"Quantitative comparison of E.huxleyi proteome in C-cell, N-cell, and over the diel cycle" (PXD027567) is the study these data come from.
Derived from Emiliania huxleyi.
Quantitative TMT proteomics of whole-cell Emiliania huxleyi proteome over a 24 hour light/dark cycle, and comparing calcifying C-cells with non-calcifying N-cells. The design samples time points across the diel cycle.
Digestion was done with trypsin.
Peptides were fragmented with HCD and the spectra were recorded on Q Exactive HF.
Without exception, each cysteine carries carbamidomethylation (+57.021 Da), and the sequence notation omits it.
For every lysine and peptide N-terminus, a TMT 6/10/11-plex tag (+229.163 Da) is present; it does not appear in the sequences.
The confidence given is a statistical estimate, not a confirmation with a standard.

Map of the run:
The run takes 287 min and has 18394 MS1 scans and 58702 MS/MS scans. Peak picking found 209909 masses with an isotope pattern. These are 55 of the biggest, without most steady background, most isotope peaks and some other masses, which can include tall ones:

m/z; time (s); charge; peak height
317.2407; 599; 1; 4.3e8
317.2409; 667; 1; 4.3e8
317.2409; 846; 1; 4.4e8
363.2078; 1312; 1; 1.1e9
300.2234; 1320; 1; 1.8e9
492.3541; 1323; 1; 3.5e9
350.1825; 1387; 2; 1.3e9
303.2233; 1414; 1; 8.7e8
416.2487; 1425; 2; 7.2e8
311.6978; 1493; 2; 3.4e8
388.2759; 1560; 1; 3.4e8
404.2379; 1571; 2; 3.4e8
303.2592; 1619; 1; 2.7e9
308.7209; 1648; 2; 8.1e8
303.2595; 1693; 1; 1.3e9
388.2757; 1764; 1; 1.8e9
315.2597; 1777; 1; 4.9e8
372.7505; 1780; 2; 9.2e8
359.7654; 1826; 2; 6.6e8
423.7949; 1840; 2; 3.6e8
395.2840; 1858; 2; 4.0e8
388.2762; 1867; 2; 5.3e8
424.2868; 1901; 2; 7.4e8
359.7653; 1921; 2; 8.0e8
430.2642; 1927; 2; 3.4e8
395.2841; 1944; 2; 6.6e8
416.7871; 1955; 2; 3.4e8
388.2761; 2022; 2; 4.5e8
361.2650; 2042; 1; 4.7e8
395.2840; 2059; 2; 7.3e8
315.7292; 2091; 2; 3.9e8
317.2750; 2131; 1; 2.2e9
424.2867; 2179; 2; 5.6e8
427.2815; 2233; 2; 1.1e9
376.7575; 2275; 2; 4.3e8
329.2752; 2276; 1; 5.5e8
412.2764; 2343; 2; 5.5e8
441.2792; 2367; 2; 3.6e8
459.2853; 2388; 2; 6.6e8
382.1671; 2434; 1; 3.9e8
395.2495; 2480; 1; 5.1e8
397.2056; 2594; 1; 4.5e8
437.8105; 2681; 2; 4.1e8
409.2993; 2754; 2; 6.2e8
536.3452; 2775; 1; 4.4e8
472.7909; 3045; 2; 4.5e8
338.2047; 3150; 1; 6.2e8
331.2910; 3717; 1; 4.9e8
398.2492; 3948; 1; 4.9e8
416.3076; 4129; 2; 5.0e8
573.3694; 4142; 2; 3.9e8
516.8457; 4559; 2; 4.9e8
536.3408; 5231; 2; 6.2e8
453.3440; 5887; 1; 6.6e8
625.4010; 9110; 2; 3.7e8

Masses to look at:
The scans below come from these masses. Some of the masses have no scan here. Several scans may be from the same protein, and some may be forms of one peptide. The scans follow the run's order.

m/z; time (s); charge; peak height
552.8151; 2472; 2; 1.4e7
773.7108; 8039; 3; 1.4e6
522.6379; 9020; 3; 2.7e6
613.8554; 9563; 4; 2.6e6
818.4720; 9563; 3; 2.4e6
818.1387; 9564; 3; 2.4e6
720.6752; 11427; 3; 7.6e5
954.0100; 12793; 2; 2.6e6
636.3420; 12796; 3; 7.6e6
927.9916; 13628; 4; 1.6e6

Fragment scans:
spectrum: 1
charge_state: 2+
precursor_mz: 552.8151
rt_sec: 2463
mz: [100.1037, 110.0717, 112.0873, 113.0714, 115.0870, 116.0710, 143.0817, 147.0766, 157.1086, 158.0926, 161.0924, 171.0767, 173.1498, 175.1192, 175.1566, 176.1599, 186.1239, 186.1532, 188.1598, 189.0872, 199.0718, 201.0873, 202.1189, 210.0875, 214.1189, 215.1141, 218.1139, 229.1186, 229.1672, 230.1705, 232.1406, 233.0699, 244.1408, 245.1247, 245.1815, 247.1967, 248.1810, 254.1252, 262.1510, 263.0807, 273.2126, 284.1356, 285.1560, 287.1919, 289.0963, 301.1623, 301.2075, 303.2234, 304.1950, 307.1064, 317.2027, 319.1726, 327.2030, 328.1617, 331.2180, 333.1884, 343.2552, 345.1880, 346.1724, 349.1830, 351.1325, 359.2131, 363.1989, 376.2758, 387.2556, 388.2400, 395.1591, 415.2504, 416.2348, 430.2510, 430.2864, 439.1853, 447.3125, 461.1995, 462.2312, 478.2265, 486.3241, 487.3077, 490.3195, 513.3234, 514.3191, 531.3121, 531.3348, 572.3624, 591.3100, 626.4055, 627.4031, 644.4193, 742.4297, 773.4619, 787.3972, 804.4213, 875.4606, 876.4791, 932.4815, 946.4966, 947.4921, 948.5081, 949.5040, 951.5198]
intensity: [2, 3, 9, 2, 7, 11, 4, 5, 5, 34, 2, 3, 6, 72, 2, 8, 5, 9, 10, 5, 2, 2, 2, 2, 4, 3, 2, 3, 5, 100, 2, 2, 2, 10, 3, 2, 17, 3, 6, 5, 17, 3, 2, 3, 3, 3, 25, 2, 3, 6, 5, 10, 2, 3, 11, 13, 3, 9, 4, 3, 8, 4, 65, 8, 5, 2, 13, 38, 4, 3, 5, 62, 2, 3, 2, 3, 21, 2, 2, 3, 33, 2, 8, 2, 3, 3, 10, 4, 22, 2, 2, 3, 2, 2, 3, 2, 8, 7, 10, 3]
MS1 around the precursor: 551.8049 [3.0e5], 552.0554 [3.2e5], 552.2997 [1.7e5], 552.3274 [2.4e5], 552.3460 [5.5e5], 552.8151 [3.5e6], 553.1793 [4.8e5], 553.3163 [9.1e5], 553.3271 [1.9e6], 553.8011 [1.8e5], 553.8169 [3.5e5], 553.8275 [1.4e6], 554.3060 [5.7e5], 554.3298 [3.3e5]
Putative peptide: ANVLDTSR
How sure: high
Protein: 3-isopropylmalate dehydrogenase (EMIHUDRAFT_468689, R1F5X4)
Identified fragments: Imm-R-NH3 = 112.0873, y_1-H2O+ = 157.1086, y_1-NH3+ = 158.0926, TS-CO internal = 161.0924, TS-H2O internal = 171.0767, y_1+ = 175.1192, NV-CO internal = 186.1239, TS internal = 189.0872, NV internal = 214.1189, LD internal = 229.1186, tag ion = 230.1705, y_2-H2O+ = 244.1408, y_2-NH3+ = 245.1247, y_2+ = 262.1510, a_1+ = 273.2126, b_1+ = 301.2075, NVL internal = 327.2030, y_3-H2O+ = 345.1880, y_3-NH3+ = 346.1724, y_3+ = 363.1989, a_2+ = 387.2556, b_2+ = 415.2504, y_4-NH3+ = 461.1995, y_4+ = 478.2265, a_3+ = 486.3241, b_3+ = 514.3191, y_5+ = 591.3100, b_4+ = 627.4031, b_5+ = 742.4297, y_7-NH3+ = 787.3972, y_7+ = 804.4213

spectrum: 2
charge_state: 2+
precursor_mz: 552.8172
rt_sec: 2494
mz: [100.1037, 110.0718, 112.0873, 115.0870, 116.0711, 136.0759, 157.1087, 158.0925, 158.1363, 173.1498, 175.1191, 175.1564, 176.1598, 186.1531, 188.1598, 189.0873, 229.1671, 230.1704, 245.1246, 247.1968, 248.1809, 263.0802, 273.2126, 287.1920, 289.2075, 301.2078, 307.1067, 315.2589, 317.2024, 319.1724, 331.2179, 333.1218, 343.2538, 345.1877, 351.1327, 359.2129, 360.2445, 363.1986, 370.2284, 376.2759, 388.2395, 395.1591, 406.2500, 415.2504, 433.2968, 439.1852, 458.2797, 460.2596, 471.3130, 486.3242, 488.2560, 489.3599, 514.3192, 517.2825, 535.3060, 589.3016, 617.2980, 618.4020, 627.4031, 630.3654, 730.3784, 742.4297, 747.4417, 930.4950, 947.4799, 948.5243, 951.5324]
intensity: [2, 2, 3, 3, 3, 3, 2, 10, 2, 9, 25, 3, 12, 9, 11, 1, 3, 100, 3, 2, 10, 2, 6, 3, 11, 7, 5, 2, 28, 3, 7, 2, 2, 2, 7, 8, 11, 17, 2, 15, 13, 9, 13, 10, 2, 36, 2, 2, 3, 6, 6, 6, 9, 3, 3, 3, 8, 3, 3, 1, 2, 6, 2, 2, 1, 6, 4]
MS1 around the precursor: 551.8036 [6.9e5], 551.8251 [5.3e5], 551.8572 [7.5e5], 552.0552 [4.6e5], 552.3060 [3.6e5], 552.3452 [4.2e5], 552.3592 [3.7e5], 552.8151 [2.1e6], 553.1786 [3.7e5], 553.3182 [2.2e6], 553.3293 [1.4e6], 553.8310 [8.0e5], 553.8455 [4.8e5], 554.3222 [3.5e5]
The same precursor as scan 1. Recurring here: scan 1's b_1+, b_2+, b_3+, b_4+, b_5+, y_1+ and y_3+.
Putative peptide: ANVLDTSR
How sure: high
Protein: 3-isopropylmalate dehydrogenase (EMIHUDRAFT_468689, R1F5X4)
Identified fragments: Imm-R-NH3 = 112.0873, y_1-H2O+ = 157.1087, y_1-NH3+ = 158.0925, y_1+ = 175.1191, tag ion = 230.1704, y_2-NH3+ = 245.1246, a_1+ = 273.2126, b_1+ = 301.2078, y_3-H2O+ = 345.1877, y_3+ = 363.1986, b_2+ = 415.2504, a_3+ = 486.3242, b_3+ = 514.3192, b_4+ = 627.4031, b_5+ = 742.4297

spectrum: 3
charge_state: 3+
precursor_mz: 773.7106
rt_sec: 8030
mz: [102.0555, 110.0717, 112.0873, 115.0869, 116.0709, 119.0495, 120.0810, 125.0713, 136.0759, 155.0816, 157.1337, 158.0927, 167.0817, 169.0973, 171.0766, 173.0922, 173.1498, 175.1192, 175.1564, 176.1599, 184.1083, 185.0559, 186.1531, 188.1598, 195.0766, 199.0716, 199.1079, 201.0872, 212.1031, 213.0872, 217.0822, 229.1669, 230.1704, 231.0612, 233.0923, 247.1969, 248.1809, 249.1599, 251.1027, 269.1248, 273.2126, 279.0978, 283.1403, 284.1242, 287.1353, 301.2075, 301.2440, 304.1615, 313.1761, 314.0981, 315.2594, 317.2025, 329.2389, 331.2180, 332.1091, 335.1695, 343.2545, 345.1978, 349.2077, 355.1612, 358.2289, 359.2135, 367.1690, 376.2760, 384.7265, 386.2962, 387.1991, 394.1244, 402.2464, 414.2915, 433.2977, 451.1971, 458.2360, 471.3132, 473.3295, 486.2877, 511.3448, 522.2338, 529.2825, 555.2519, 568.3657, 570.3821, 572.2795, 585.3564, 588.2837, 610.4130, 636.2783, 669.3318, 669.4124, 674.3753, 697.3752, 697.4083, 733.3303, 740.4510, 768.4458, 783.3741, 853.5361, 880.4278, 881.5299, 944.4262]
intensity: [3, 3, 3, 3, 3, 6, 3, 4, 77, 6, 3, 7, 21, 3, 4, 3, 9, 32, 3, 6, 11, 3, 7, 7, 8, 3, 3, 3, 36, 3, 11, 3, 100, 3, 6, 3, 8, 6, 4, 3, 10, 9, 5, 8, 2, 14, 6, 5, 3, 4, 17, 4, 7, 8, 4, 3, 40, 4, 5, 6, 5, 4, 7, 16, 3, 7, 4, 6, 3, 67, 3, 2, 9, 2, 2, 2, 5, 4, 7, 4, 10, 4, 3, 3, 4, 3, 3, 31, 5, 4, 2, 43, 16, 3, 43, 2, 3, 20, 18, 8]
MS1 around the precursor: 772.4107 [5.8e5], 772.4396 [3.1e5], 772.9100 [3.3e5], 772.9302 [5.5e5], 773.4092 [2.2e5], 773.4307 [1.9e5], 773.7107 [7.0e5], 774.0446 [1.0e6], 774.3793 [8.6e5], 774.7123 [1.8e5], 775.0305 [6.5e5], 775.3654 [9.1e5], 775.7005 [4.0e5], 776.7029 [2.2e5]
Putative peptide: LAPGEALYDDTPNPNAM[+15.9949]ER
How sure: high
Protein: Uncharacterized protein (EMIHUDRAFT_463546, R1EUT3)
Identified fragments: Imm-E = 102.0555, Imm-R-NH3 = 112.0873, Imm-Y = 136.0759, PG internal = 155.0816, y_1-NH3+ = 158.0927, AP internal = 169.0973, EA-CO internal = 173.0922, y_1+ = 175.1192, PN-CO internal = 184.1083, DT-H2O internal = 199.0716, TP internal = 199.1079, EA internal = 201.0872, PN internal = 212.1031, DT internal = 217.0822, tag ion = 230.1704, DD internal = 231.0612, YD-CO internal = 251.1027, YD internal = 279.0978, PNA internal = 283.1403, PGE internal = 284.1242, y_2-NH3+ = 287.1353, y_2+ = 304.1615, DDT-H2O internal = 314.0981, a_1+ = 315.2594, DDT internal = 332.1091, y_6-CH4SO++ = 335.1695, b_1+ = 343.2545, APGE internal = 355.1612, y_6++ = 367.1690, a_2+ = 386.2962, y_3-CH4SO+ = 387.1991, YDD internal = 394.1244, b_2+ = 414.2915, y_3+ = 451.1971, y_4-CH4SO+ = 458.2360, b_3+ = 511.3448, y_4+ = 522.2338, b_4+ = 568.3657, y_5-CH4SO+ = 572.2795, y_5+ = 636.2783, y_6-CH4SO+ = 669.3318, a_5+ = 669.4124, b_5+ = 697.4083, y_6+ = 733.3303, a_6+ = 740.4510, b_6+ = 768.4458, y_7-CH4SO+ = 783.3741, a_7+ = 853.5361, y_8-CH4SO+ = 880.4278, b_7+ = 881.5299, y_8+ = 944.4262

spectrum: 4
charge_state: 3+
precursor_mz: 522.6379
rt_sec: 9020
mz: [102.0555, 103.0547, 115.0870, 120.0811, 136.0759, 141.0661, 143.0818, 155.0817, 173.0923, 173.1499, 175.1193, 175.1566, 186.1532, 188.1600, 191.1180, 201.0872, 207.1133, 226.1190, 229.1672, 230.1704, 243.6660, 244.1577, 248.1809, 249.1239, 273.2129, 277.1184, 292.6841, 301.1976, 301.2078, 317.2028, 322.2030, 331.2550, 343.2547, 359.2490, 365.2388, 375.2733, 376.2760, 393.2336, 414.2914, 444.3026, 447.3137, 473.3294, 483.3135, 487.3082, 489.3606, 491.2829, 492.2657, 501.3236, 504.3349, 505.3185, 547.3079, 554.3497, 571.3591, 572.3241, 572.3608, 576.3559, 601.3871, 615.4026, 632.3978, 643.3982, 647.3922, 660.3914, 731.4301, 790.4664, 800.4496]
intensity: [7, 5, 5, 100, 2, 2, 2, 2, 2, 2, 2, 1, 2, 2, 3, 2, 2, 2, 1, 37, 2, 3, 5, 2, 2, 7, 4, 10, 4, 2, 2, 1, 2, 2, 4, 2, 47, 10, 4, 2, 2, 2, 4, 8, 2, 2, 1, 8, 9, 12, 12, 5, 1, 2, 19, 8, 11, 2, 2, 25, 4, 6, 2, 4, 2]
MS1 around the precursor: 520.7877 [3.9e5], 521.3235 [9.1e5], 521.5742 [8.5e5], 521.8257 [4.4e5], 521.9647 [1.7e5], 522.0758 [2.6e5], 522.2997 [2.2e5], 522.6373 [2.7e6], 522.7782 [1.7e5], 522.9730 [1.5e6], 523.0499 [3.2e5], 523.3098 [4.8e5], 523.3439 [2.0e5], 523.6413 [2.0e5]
Putative peptide: ALSAAFEAAEK
How sure: high
Protein: 3-isopropylmalate dehydrogenase (EMIHUDRAFT_468689, R1F5X4)
Identified fragments: Imm-E = 102.0555, AA-CO internal = 115.0870, Imm-F = 120.0811, AA internal = 143.0818, EA-CO internal = 173.0923, EA internal = 201.0872, tag ion = 230.1704, y_2-H2O++ = 244.1577, FE-CO internal = 249.1239, a_1+ = 273.2129, FE internal = 277.1184, b_1+ = 301.2078, y_1-NH3+ = 359.2490, y_1+ = 376.2760, b_2+ = 414.2914, a_3+ = 473.3294, b_3-H2O+ = 483.3135, y_2-H2O+ = 487.3082, b_3+ = 501.3236, y_2+ = 505.3185, b_4-H2O+ = 554.3497, b_4+ = 572.3608, y_3+ = 576.3559, a_5+ = 615.4026, b_5+ = 643.3982, y_4+ = 647.3922, b_6+ = 790.4664

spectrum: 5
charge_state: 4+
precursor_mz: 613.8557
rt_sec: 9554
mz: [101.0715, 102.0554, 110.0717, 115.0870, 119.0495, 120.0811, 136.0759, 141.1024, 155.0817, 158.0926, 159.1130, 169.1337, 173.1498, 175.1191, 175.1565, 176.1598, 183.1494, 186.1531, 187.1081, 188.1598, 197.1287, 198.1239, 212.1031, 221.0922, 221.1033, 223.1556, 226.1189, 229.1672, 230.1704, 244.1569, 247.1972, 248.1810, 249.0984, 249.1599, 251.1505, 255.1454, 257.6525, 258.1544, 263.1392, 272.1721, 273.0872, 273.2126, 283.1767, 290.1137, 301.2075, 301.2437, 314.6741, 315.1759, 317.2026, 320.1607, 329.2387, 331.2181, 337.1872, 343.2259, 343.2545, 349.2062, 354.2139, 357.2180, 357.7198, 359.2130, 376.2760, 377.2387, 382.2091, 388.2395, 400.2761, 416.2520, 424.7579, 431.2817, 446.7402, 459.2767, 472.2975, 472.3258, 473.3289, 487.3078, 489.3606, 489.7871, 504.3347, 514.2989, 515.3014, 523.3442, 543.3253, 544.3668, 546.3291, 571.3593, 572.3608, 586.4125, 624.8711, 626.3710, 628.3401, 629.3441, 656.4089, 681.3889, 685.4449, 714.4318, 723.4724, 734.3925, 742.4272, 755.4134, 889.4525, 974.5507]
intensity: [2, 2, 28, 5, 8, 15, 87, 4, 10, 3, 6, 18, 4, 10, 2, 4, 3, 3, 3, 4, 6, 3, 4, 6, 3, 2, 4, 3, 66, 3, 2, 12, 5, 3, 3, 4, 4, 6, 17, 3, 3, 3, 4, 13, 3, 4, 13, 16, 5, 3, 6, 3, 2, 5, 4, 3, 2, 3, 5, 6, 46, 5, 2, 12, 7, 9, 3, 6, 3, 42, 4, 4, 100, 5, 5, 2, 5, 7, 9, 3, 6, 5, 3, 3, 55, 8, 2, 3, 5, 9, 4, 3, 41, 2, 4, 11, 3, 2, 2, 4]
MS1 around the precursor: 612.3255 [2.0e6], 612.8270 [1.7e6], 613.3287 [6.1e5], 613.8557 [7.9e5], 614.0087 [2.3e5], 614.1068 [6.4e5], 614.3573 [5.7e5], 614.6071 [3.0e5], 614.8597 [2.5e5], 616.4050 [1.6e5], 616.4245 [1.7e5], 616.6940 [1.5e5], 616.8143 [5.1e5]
Putative peptide: SAAILYGSVGGPVAEQHLPK
How sure: high
Protein: 3-isopropylmalate dehydrogenase (EMIHUDRAFT_468689, R1F5X4)
Identified fragments: Imm-Q = 101.0715, Imm-E = 102.0554, Imm-H = 110.0717, Imm-Y = 136.0759, GP internal = 155.0817, SV-CO internal = 159.1130, PV-CO internal = 169.1337, SV internal = 187.1081, PV internal = 197.1287, GGP internal = 212.1031, YG internal = 221.0922, HL-CO internal = 223.1556, tag ion = 230.1704, HL internal = 251.1505, b_1+ = 317.2026, y_1+ = 376.2760, b_2+ = 388.2395, a_3+ = 431.2817, b_3+ = 459.2767, y_2+ = 473.3289, a_4+ = 544.3668, b_4+ = 572.3608, y_3+ = 586.4125, y_11++ = 681.3889, b_5+ = 685.4449, y_4+ = 723.4724, b_8-H2O+ = 974.5507

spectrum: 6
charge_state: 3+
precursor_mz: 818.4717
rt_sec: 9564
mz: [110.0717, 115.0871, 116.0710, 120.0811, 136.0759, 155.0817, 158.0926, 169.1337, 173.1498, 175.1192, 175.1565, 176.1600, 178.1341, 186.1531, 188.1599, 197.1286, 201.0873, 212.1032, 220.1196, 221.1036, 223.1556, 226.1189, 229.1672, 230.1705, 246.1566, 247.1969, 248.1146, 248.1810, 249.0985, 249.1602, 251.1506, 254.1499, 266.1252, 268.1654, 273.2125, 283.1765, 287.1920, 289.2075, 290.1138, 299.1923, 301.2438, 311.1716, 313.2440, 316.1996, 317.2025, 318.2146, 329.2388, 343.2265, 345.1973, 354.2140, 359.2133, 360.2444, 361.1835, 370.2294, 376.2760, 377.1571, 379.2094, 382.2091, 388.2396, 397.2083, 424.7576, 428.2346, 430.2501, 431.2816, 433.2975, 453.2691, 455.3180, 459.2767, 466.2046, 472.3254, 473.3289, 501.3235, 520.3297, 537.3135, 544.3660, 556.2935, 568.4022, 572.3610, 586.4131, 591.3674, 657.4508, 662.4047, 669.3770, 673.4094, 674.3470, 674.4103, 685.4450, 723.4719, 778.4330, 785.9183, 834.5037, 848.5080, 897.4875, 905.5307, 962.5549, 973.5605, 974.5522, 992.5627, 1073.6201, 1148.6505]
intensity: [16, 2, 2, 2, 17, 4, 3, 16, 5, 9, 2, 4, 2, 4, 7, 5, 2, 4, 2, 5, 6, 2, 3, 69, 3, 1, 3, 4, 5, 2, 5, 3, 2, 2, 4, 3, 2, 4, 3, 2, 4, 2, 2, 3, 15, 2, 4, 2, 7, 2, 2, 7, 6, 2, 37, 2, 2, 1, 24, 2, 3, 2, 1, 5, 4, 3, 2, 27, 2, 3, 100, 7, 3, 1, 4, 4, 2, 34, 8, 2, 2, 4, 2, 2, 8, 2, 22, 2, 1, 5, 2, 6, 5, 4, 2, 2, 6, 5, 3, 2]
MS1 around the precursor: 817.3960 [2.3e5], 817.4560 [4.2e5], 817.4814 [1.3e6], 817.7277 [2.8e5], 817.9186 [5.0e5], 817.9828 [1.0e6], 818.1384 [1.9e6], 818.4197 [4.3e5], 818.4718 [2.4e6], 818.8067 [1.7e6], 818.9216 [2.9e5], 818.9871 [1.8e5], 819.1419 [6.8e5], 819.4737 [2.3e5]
Putative peptide: SAAILYGSVGGPVAEQHLPK at M+1
How sure: high
Protein: 3-isopropylmalate dehydrogenase (EMIHUDRAFT_468689, R1F5X4)
Identified fragments: Imm-H = 110.0717, Imm-Y = 136.0759, GP internal = 155.0817, PV-CO internal = 169.1337, PV internal = 197.1286, AE internal = 201.0873, GGP internal = 212.1032, HL-CO internal = 223.1556, tag ion = 230.1705, HL internal = 251.1506, GPV internal = 254.1499, QH internal = 266.1252, PVA internal = 268.1654, a_1+ = 289.2075, VGGP internal = 311.1716, b_1+ = 317.2025, a_2+ = 360.2444, b_2-H2O+ = 370.2294, y_1+ = 376.2760, QHL internal = 379.2094, b_2+ = 388.2396, PVAE internal = 397.2083, a_3+ = 431.2816, y_2-H2O+ = 455.3180, b_3+ = 459.2767, AEQH internal = 466.2046, y_2+ = 473.3289, a_4+ = 544.3660, y_3-H2O+ = 568.4022, b_4+ = 572.3610, y_3+ = 586.4131, a_5+ = 657.4508, b_5+ = 685.4450, y_4+ = 723.4719, y_5-NH3+ = 834.5037, b_6+ = 848.5080, b_7+ = 905.5307, y_6-H2O+ = 962.5549, b_8-H2O+ = 974.5522, b_8+ = 992.5627, b_9-H2O+ = 1073.6201, b_10+ = 1148.6505

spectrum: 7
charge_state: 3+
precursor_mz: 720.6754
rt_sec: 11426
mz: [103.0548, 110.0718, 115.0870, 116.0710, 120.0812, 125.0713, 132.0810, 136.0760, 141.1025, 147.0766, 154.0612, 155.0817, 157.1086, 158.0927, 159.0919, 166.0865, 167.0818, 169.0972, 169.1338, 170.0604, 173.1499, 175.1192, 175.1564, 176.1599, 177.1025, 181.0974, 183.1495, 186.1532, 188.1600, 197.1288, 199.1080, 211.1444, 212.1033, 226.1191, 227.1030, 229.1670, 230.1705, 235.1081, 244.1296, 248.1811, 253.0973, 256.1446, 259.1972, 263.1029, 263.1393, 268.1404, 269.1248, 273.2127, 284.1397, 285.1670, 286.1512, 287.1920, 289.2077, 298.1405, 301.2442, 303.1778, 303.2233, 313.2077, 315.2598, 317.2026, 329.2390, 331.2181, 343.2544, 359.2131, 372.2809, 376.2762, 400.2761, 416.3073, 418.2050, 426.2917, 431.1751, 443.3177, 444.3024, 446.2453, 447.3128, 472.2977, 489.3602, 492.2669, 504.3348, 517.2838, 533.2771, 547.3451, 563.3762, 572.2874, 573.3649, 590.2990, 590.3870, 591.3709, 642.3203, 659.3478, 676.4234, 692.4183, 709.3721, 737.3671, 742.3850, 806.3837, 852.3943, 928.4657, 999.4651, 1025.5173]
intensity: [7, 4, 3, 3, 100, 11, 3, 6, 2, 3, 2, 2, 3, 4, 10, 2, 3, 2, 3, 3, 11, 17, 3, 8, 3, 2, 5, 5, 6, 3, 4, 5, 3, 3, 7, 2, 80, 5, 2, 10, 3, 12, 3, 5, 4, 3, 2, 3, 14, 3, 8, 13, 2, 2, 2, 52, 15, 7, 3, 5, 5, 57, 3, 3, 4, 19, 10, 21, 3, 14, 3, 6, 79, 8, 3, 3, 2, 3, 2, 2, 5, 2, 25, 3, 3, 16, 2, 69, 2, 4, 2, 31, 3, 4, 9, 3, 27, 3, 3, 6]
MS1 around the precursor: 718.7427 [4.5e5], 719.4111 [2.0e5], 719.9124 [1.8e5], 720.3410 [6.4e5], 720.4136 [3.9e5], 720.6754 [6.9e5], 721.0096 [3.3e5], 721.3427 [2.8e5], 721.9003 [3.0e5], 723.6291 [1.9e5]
Putative peptide: SESGFDFAPWM[+15.9949]QIDQR at M+1
How sure: high
Protein: Uncharacterized protein (EMIHUDRAFT_463546, R1EUT3)
Identified fragments: Imm-F = 120.0812, y_1-H2O+ = 157.1086, y_1-NH3+ = 158.0927, Imm-W = 159.0919, y_1+ = 175.1192, tag ion = 230.1705, y_2-H2O+ = 285.1670, y_2-NH3+ = 286.1512, a_1+ = 289.2077, y_2+ = 303.1778, b_1+ = 317.2026, y_3+ = 418.2050, PWM[+15.9949] internal = 431.1751, b_2+ = 446.2453, b_3+ = 533.2771, b_4-H2O+ = 572.2874, b_4+ = 590.2990, y_5-NH3+ = 642.3203, y_5+ = 659.3478, a_5+ = 709.3721, b_5+ = 737.3671, y_6-CH4SO+ = 742.3850, y_6+ = 806.3837, b_6+ = 852.3943, y_7-CH4SO+ = 928.4657, b_7+ = 999.4651, y_8-CH4SO+ = 1025.5173

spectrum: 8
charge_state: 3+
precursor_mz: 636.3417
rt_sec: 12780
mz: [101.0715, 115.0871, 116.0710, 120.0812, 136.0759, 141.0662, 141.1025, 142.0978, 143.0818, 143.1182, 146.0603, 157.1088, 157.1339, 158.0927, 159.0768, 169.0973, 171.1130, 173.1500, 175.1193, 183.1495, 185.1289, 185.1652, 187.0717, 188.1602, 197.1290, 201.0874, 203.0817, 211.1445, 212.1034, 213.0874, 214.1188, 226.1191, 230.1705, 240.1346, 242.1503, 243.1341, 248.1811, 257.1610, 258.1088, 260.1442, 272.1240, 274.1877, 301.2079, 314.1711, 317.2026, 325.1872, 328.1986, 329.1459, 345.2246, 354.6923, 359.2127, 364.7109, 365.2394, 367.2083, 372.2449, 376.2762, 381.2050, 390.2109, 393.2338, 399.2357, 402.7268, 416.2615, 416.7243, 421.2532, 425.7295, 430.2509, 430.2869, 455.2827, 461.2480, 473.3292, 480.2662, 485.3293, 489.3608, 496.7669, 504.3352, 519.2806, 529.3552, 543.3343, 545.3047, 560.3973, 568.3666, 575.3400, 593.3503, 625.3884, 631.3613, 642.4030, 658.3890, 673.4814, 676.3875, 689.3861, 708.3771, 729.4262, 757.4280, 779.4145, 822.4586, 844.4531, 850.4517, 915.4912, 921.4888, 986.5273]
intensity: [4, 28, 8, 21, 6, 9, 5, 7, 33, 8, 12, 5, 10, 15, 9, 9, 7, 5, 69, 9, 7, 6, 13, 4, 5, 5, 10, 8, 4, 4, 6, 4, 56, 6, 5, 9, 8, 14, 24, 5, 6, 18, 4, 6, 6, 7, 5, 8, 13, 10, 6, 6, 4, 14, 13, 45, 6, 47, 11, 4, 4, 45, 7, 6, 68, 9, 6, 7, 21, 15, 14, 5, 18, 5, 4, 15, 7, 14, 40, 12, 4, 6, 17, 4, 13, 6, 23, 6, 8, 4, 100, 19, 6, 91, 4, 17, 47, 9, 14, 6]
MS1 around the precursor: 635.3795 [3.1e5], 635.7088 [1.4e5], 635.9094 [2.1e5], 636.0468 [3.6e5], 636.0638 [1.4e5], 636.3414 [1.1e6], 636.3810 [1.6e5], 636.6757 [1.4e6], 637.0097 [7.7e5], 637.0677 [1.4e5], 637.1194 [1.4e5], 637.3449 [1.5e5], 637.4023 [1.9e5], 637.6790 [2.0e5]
Putative peptide: YSLDAAAAADAIEAAVR
How sure: high
Protein: 3-isopropylmalate dehydrogenase (EMIHUDRAFT_468689, R1F5X4)
Identified fragments: AA-CO internal = 115.0871, Imm-Y = 136.0759, AA internal = 143.0818, AV-CO internal = 143.1182, y_1-H2O+ = 157.1088, AI-CO internal = 157.1339, y_1-NH3+ = 158.0927, DA-CO internal = 159.0768, AV internal = 171.1130, y_1+ = 175.1193, AI internal = 185.1289, DA internal = 187.0717, EA internal = 201.0874, AAA internal = 214.1188, tag ion = 230.1705, AAV internal = 242.1503, IE internal = 243.1341, y_2-NH3+ = 257.1610, DAA internal = 258.1088, EAA internal = 272.1240, y_2+ = 274.1877, AIE internal = 314.1711, y_3-NH3+ = 328.1986, DAAA internal = 329.1459, y_3+ = 345.2246, a_1+ = 365.2394, b_1+ = 393.2338, y_4-NH3+ = 399.2357, y_4+ = 416.2615, b_2+ = 480.2662, y_5+ = 545.3047, b_3-H2O+ = 575.3400, b_3+ = 593.3503, y_6+ = 658.3890, b_4+ = 708.3771, y_7+ = 729.4262, b_5+ = 779.4145, a_6+ = 822.4586, y_8+ = 844.4531, b_6+ = 850.4517, y_9+ = 915.4912, b_7+ = 921.4888, y_10+ = 986.5273

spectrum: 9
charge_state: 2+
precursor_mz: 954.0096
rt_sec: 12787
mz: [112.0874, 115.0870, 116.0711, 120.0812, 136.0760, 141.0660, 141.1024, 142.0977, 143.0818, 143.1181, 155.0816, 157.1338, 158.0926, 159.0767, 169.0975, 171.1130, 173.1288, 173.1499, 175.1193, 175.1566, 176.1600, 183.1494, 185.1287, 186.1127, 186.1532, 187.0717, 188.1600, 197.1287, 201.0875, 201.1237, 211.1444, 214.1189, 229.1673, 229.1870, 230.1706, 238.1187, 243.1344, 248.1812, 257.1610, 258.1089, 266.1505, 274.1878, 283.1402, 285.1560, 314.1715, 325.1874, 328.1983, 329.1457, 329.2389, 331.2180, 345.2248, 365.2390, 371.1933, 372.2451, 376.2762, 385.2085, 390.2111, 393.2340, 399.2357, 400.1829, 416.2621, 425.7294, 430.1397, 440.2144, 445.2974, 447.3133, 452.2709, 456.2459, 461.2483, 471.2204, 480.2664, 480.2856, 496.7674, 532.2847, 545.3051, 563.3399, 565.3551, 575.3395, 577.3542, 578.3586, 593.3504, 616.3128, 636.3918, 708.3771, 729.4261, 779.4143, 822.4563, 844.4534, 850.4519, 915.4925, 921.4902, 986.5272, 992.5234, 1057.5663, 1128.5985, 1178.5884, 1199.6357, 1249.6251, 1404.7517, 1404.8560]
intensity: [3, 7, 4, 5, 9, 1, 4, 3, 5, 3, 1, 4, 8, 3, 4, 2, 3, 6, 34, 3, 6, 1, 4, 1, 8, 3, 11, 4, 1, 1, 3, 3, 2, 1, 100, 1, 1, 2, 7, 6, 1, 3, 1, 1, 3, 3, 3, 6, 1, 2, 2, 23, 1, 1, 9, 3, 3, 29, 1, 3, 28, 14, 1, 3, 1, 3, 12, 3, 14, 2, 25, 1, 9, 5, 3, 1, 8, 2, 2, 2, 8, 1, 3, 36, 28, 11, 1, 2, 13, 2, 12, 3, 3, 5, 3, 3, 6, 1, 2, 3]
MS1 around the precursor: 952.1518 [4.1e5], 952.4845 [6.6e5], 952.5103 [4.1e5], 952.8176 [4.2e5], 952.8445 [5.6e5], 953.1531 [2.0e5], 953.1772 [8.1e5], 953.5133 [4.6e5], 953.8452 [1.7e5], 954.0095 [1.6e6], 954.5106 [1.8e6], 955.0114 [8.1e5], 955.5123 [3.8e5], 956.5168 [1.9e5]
Same neutral mass as scan 8, at another charge and at about the same time. Shared peaks include scan 8's y_2+, y_3+, y_4+, y_5+, y_7+, y_8+, y_9+ and y_10+.
Putative peptide: YSLDAAAAADAIEAAVR
How sure: high
Protein: 3-isopropylmalate dehydrogenase (EMIHUDRAFT_468689, R1F5X4)
Identified fragments: Imm-R-NH3 = 112.0874, AA-CO internal = 115.0870, Imm-Y = 136.0760, AA internal = 143.0818, AV-CO internal = 143.1181, AI-CO internal = 157.1338, y_1-NH3+ = 158.0926, DA-CO internal = 159.0767, AV internal = 171.1130, SL-CO internal = 173.1288, y_1+ = 175.1193, AI internal = 185.1287, DA internal = 187.0717, EA internal = 201.0875, SL internal = 201.1237, AAA internal = 214.1189, tag ion = 230.1706, IE internal = 243.1344, y_2-NH3+ = 257.1610, DAA internal = 258.1089, y_2+ = 274.1878, AAAA internal = 285.1560, AIE internal = 314.1715, y_3-NH3+ = 328.1983, DAAA internal = 329.1457, y_3+ = 345.2248, a_1+ = 365.2390, LDAA internal = 371.1933, AIEA internal = 385.2085, b_1+ = 393.2340, y_4-NH3+ = 399.2357, y_4+ = 416.2621, a_2+ = 452.2709, b_2+ = 480.2664, y_5+ = 545.3051, a_3+ = 565.3551, b_3-H2O+ = 575.3395, b_3+ = 593.3504, b_4+ = 708.3771, y_7+ = 729.4261, b_5+ = 779.4143, a_6+ = 822.4563, y_8+ = 844.4534, b_6+ = 850.4519, y_9+ = 915.4925, b_7+ = 921.4902, y_10+ = 986.5272, b_8+ = 992.5234, y_11+ = 1057.5663, y_12+ = 1128.5985, b_10+ = 1178.5884, y_13+ = 1199.6357, b_11+ = 1249.6251

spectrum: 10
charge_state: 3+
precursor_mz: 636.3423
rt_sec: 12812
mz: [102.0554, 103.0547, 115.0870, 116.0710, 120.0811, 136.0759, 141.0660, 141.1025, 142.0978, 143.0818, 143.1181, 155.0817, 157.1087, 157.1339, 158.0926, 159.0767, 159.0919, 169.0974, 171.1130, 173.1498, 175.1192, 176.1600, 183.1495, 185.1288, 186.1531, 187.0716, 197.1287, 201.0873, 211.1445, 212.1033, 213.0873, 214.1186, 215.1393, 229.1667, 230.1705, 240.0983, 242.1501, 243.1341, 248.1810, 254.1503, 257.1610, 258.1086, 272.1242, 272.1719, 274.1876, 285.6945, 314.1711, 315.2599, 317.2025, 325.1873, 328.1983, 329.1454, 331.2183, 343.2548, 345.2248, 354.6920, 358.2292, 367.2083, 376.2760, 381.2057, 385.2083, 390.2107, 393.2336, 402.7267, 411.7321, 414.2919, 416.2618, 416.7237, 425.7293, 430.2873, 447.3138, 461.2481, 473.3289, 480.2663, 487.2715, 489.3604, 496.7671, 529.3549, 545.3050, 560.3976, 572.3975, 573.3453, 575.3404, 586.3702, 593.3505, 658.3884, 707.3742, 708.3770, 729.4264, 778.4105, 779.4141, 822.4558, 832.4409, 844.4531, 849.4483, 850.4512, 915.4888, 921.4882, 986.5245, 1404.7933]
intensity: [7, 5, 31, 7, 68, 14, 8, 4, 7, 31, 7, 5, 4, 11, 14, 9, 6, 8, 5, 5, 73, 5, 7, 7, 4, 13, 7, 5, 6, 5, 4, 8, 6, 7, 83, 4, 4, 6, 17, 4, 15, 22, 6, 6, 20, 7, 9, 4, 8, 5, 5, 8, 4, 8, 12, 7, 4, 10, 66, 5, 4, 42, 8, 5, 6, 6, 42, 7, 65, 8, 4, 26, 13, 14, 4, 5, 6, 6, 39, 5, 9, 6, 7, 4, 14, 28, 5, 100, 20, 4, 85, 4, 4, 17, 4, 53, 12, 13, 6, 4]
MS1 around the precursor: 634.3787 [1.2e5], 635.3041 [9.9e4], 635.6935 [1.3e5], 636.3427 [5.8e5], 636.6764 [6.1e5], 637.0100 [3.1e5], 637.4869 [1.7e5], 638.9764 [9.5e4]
Same neutral mass as scan 9, at another charge and at about the same time. Recurring here: that scan's y_2+, y_3+, y_4+, y_5+, y_7+, y_8+, y_9+ and y_10+.
Putative peptide: YSLDAAAAADAIEAAVR
How sure: high
Protein: 3-isopropylmalate dehydrogenase (EMIHUDRAFT_468689, R1F5X4)
Identified fragments: Imm-E = 102.0554, AA-CO internal = 115.0870, Imm-Y = 136.0759, AA internal = 143.0818, AV-CO internal = 143.1181, y_1-H2O+ = 157.1087, AI-CO internal = 157.1339, y_1-NH3+ = 158.0926, DA-CO internal = 159.0767, AV internal = 171.1130, y_1+ = 175.1192, AI internal = 185.1288, DA internal = 187.0716, EA internal = 201.0873, AAA internal = 214.1186, IE-CO internal = 215.1393, tag ion = 230.1705, AAV internal = 242.1501, IE internal = 243.1341, y_2-NH3+ = 257.1610, DAA internal = 258.1086, EAA internal = 272.1242, y_2+ = 274.1876, AIE internal = 314.1711, y_3-NH3+ = 328.1983, DAAA internal = 329.1454, y_3+ = 345.2248, AIEA internal = 385.2083, b_1+ = 393.2336, y_4+ = 416.2618, b_2+ = 480.2663, y_5+ = 545.3050, b_3-H2O+ = 575.3404, b_3+ = 593.3505, y_6+ = 658.3884, b_4+ = 708.3770, y_7+ = 729.4264, b_5+ = 779.4141, a_6+ = 822.4558, b_6-H2O+ = 832.4409, y_8+ = 844.4531, b_6+ = 850.4512, y_9+ = 915.4888, b_7+ = 921.4882, y_10+ = 986.5245

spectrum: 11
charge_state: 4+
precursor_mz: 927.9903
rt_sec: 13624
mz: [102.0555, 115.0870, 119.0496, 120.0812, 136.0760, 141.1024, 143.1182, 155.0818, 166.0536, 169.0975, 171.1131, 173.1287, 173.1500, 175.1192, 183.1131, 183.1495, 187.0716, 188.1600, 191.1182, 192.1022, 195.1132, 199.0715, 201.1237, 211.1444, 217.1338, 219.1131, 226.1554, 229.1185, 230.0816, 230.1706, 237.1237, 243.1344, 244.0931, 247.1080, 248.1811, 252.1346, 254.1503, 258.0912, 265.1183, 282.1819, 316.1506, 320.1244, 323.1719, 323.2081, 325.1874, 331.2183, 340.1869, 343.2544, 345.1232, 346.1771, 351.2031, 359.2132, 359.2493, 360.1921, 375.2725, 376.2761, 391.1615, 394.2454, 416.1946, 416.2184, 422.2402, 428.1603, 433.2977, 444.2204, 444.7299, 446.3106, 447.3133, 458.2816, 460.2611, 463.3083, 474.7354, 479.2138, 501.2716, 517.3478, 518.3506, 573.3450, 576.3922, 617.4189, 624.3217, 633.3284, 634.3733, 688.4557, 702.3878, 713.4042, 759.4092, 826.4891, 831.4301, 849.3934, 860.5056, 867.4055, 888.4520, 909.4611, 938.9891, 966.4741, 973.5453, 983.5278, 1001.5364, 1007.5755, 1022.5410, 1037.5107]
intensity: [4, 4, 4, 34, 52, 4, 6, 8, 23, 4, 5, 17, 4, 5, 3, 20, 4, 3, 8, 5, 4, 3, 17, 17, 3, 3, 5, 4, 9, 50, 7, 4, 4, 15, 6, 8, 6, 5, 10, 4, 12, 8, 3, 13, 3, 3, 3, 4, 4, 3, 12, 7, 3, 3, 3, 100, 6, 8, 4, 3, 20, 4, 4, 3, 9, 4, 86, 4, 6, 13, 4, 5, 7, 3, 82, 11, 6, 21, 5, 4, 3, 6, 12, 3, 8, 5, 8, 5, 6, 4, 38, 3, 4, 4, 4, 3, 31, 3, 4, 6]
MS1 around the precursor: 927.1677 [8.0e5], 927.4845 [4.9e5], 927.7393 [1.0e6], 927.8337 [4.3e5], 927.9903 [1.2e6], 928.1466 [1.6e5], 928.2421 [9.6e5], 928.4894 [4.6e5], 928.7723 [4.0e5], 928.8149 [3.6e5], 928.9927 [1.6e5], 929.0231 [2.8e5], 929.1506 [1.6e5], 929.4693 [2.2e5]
Putative peptide: ETLEEGLYTVDIAPPGVAPCSTVAFGDAVAAK at M+2
How sure: fairly high
Protein: 3-isopropylmalate dehydrogenase (EMIHUDRAFT_468689, R1F5X4)
Identified fragments: Imm-E = 102.0555, Imm-F = 120.0812, Imm-Y = 136.0760, AP-CO internal = 141.1024, GL-CO internal = 143.1182, PG internal = 155.0818, AP internal = 169.0975, GL internal = 171.1131, TV-CO internal = 173.1287, TV-H2O internal = 183.1131, EG internal = 187.0716, AF-CO internal = 191.1182, PP internal = 195.1132, TV internal = 201.1237, AF internal = 219.1131, DI internal = 229.1185, tag ion = 230.1706, YT-CO internal = 237.1237, LE internal = 243.1344, GDA internal = 244.0931, YT-H2O internal = 247.1080, PPG internal = 252.1346, PGV internal = 254.1503, PC internal = 258.0912, YT internal = 265.1183, IAP internal = 282.1819, TVD internal = 316.1506, FGD internal = 320.1244, APPG internal = 323.1719, PGVA internal = 325.1874, a_1+ = 331.2183, PCS internal = 345.1232, PPGV internal = 351.2031, b_1+ = 359.2132, y_1-NH3+ = 359.2493, y_1+ = 376.2761, AFGD internal = 391.1615, y_7-NH3++ = 422.2402, y_2+ = 447.3133, b_2+ = 460.2611, YTVD internal = 479.2138, y_3+ = 518.3506, b_3+ = 573.3450, y_4+ = 617.4189, y_5+ = 688.4557, b_4+ = 702.3878, b_5+ = 831.4301, y_7+ = 860.5056, b_6+ = 888.4520, a_7+ = 973.5453, b_7-H2O+ = 983.5278, b_7+ = 1001.5364, y_8+ = 1007.5755, y_19++ = 1022.5410

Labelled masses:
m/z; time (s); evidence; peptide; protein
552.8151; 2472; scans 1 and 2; ANVLDTSR; 3-isopropylmalate dehydrogenase (R1F5X4)
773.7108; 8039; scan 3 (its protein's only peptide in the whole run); LAPGEALYDDTPNPNAM[+15.9949]ER; Uncharacterized protein (R1EUT3) (rests on one peptide)
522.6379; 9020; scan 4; ALSAAFEAAEK; 3-isopropylmalate dehydrogenase (R1F5X4)
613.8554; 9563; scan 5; SAAILYGSVGGPVAEQHLPK; 3-isopropylmalate dehydrogenase (R1F5X4)
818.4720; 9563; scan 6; SAAILYGSVGGPVAEQHLPK at M+1; 3-isopropylmalate dehydrogenase (R1F5X4)
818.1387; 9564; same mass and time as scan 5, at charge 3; SAAILYGSVGGPVAEQHLPK; 3-isopropylmalate dehydrogenase (R1F5X4)
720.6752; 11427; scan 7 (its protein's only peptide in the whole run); SESGFDFAPWM[+15.9949]QIDQR at M+1; Uncharacterized protein (R1EUT3) (rests on one peptide)
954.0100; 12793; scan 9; YSLDAAAAADAIEAAVR; 3-isopropylmalate dehydrogenase (R1F5X4)
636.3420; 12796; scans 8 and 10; YSLDAAAAADAIEAAVR; 3-isopropylmalate dehydrogenase (R1F5X4)
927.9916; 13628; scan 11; ETLEEGLYTVDIAPPGVAPCSTVAFGDAVAAK at M+2; 3-isopropylmalate dehydrogenase (R1F5X4)

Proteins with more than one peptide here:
- Scans 1, 2, 4, 5, 6, 8, 9, 10 and 11: 5 peptides of 3-isopropylmalate dehydrogenase (EMIHUDRAFT_468689, R1F5X4). These scans cover residues 80-99, 155-165, 176-183 and 321-369 of its 370 residues.
- Scans 3 and 7: 2 peptides of Uncharacterized protein (EMIHUDRAFT_463546, R1EUT3). These scans cover residues 122-140 and 166-181 of its 201 residues.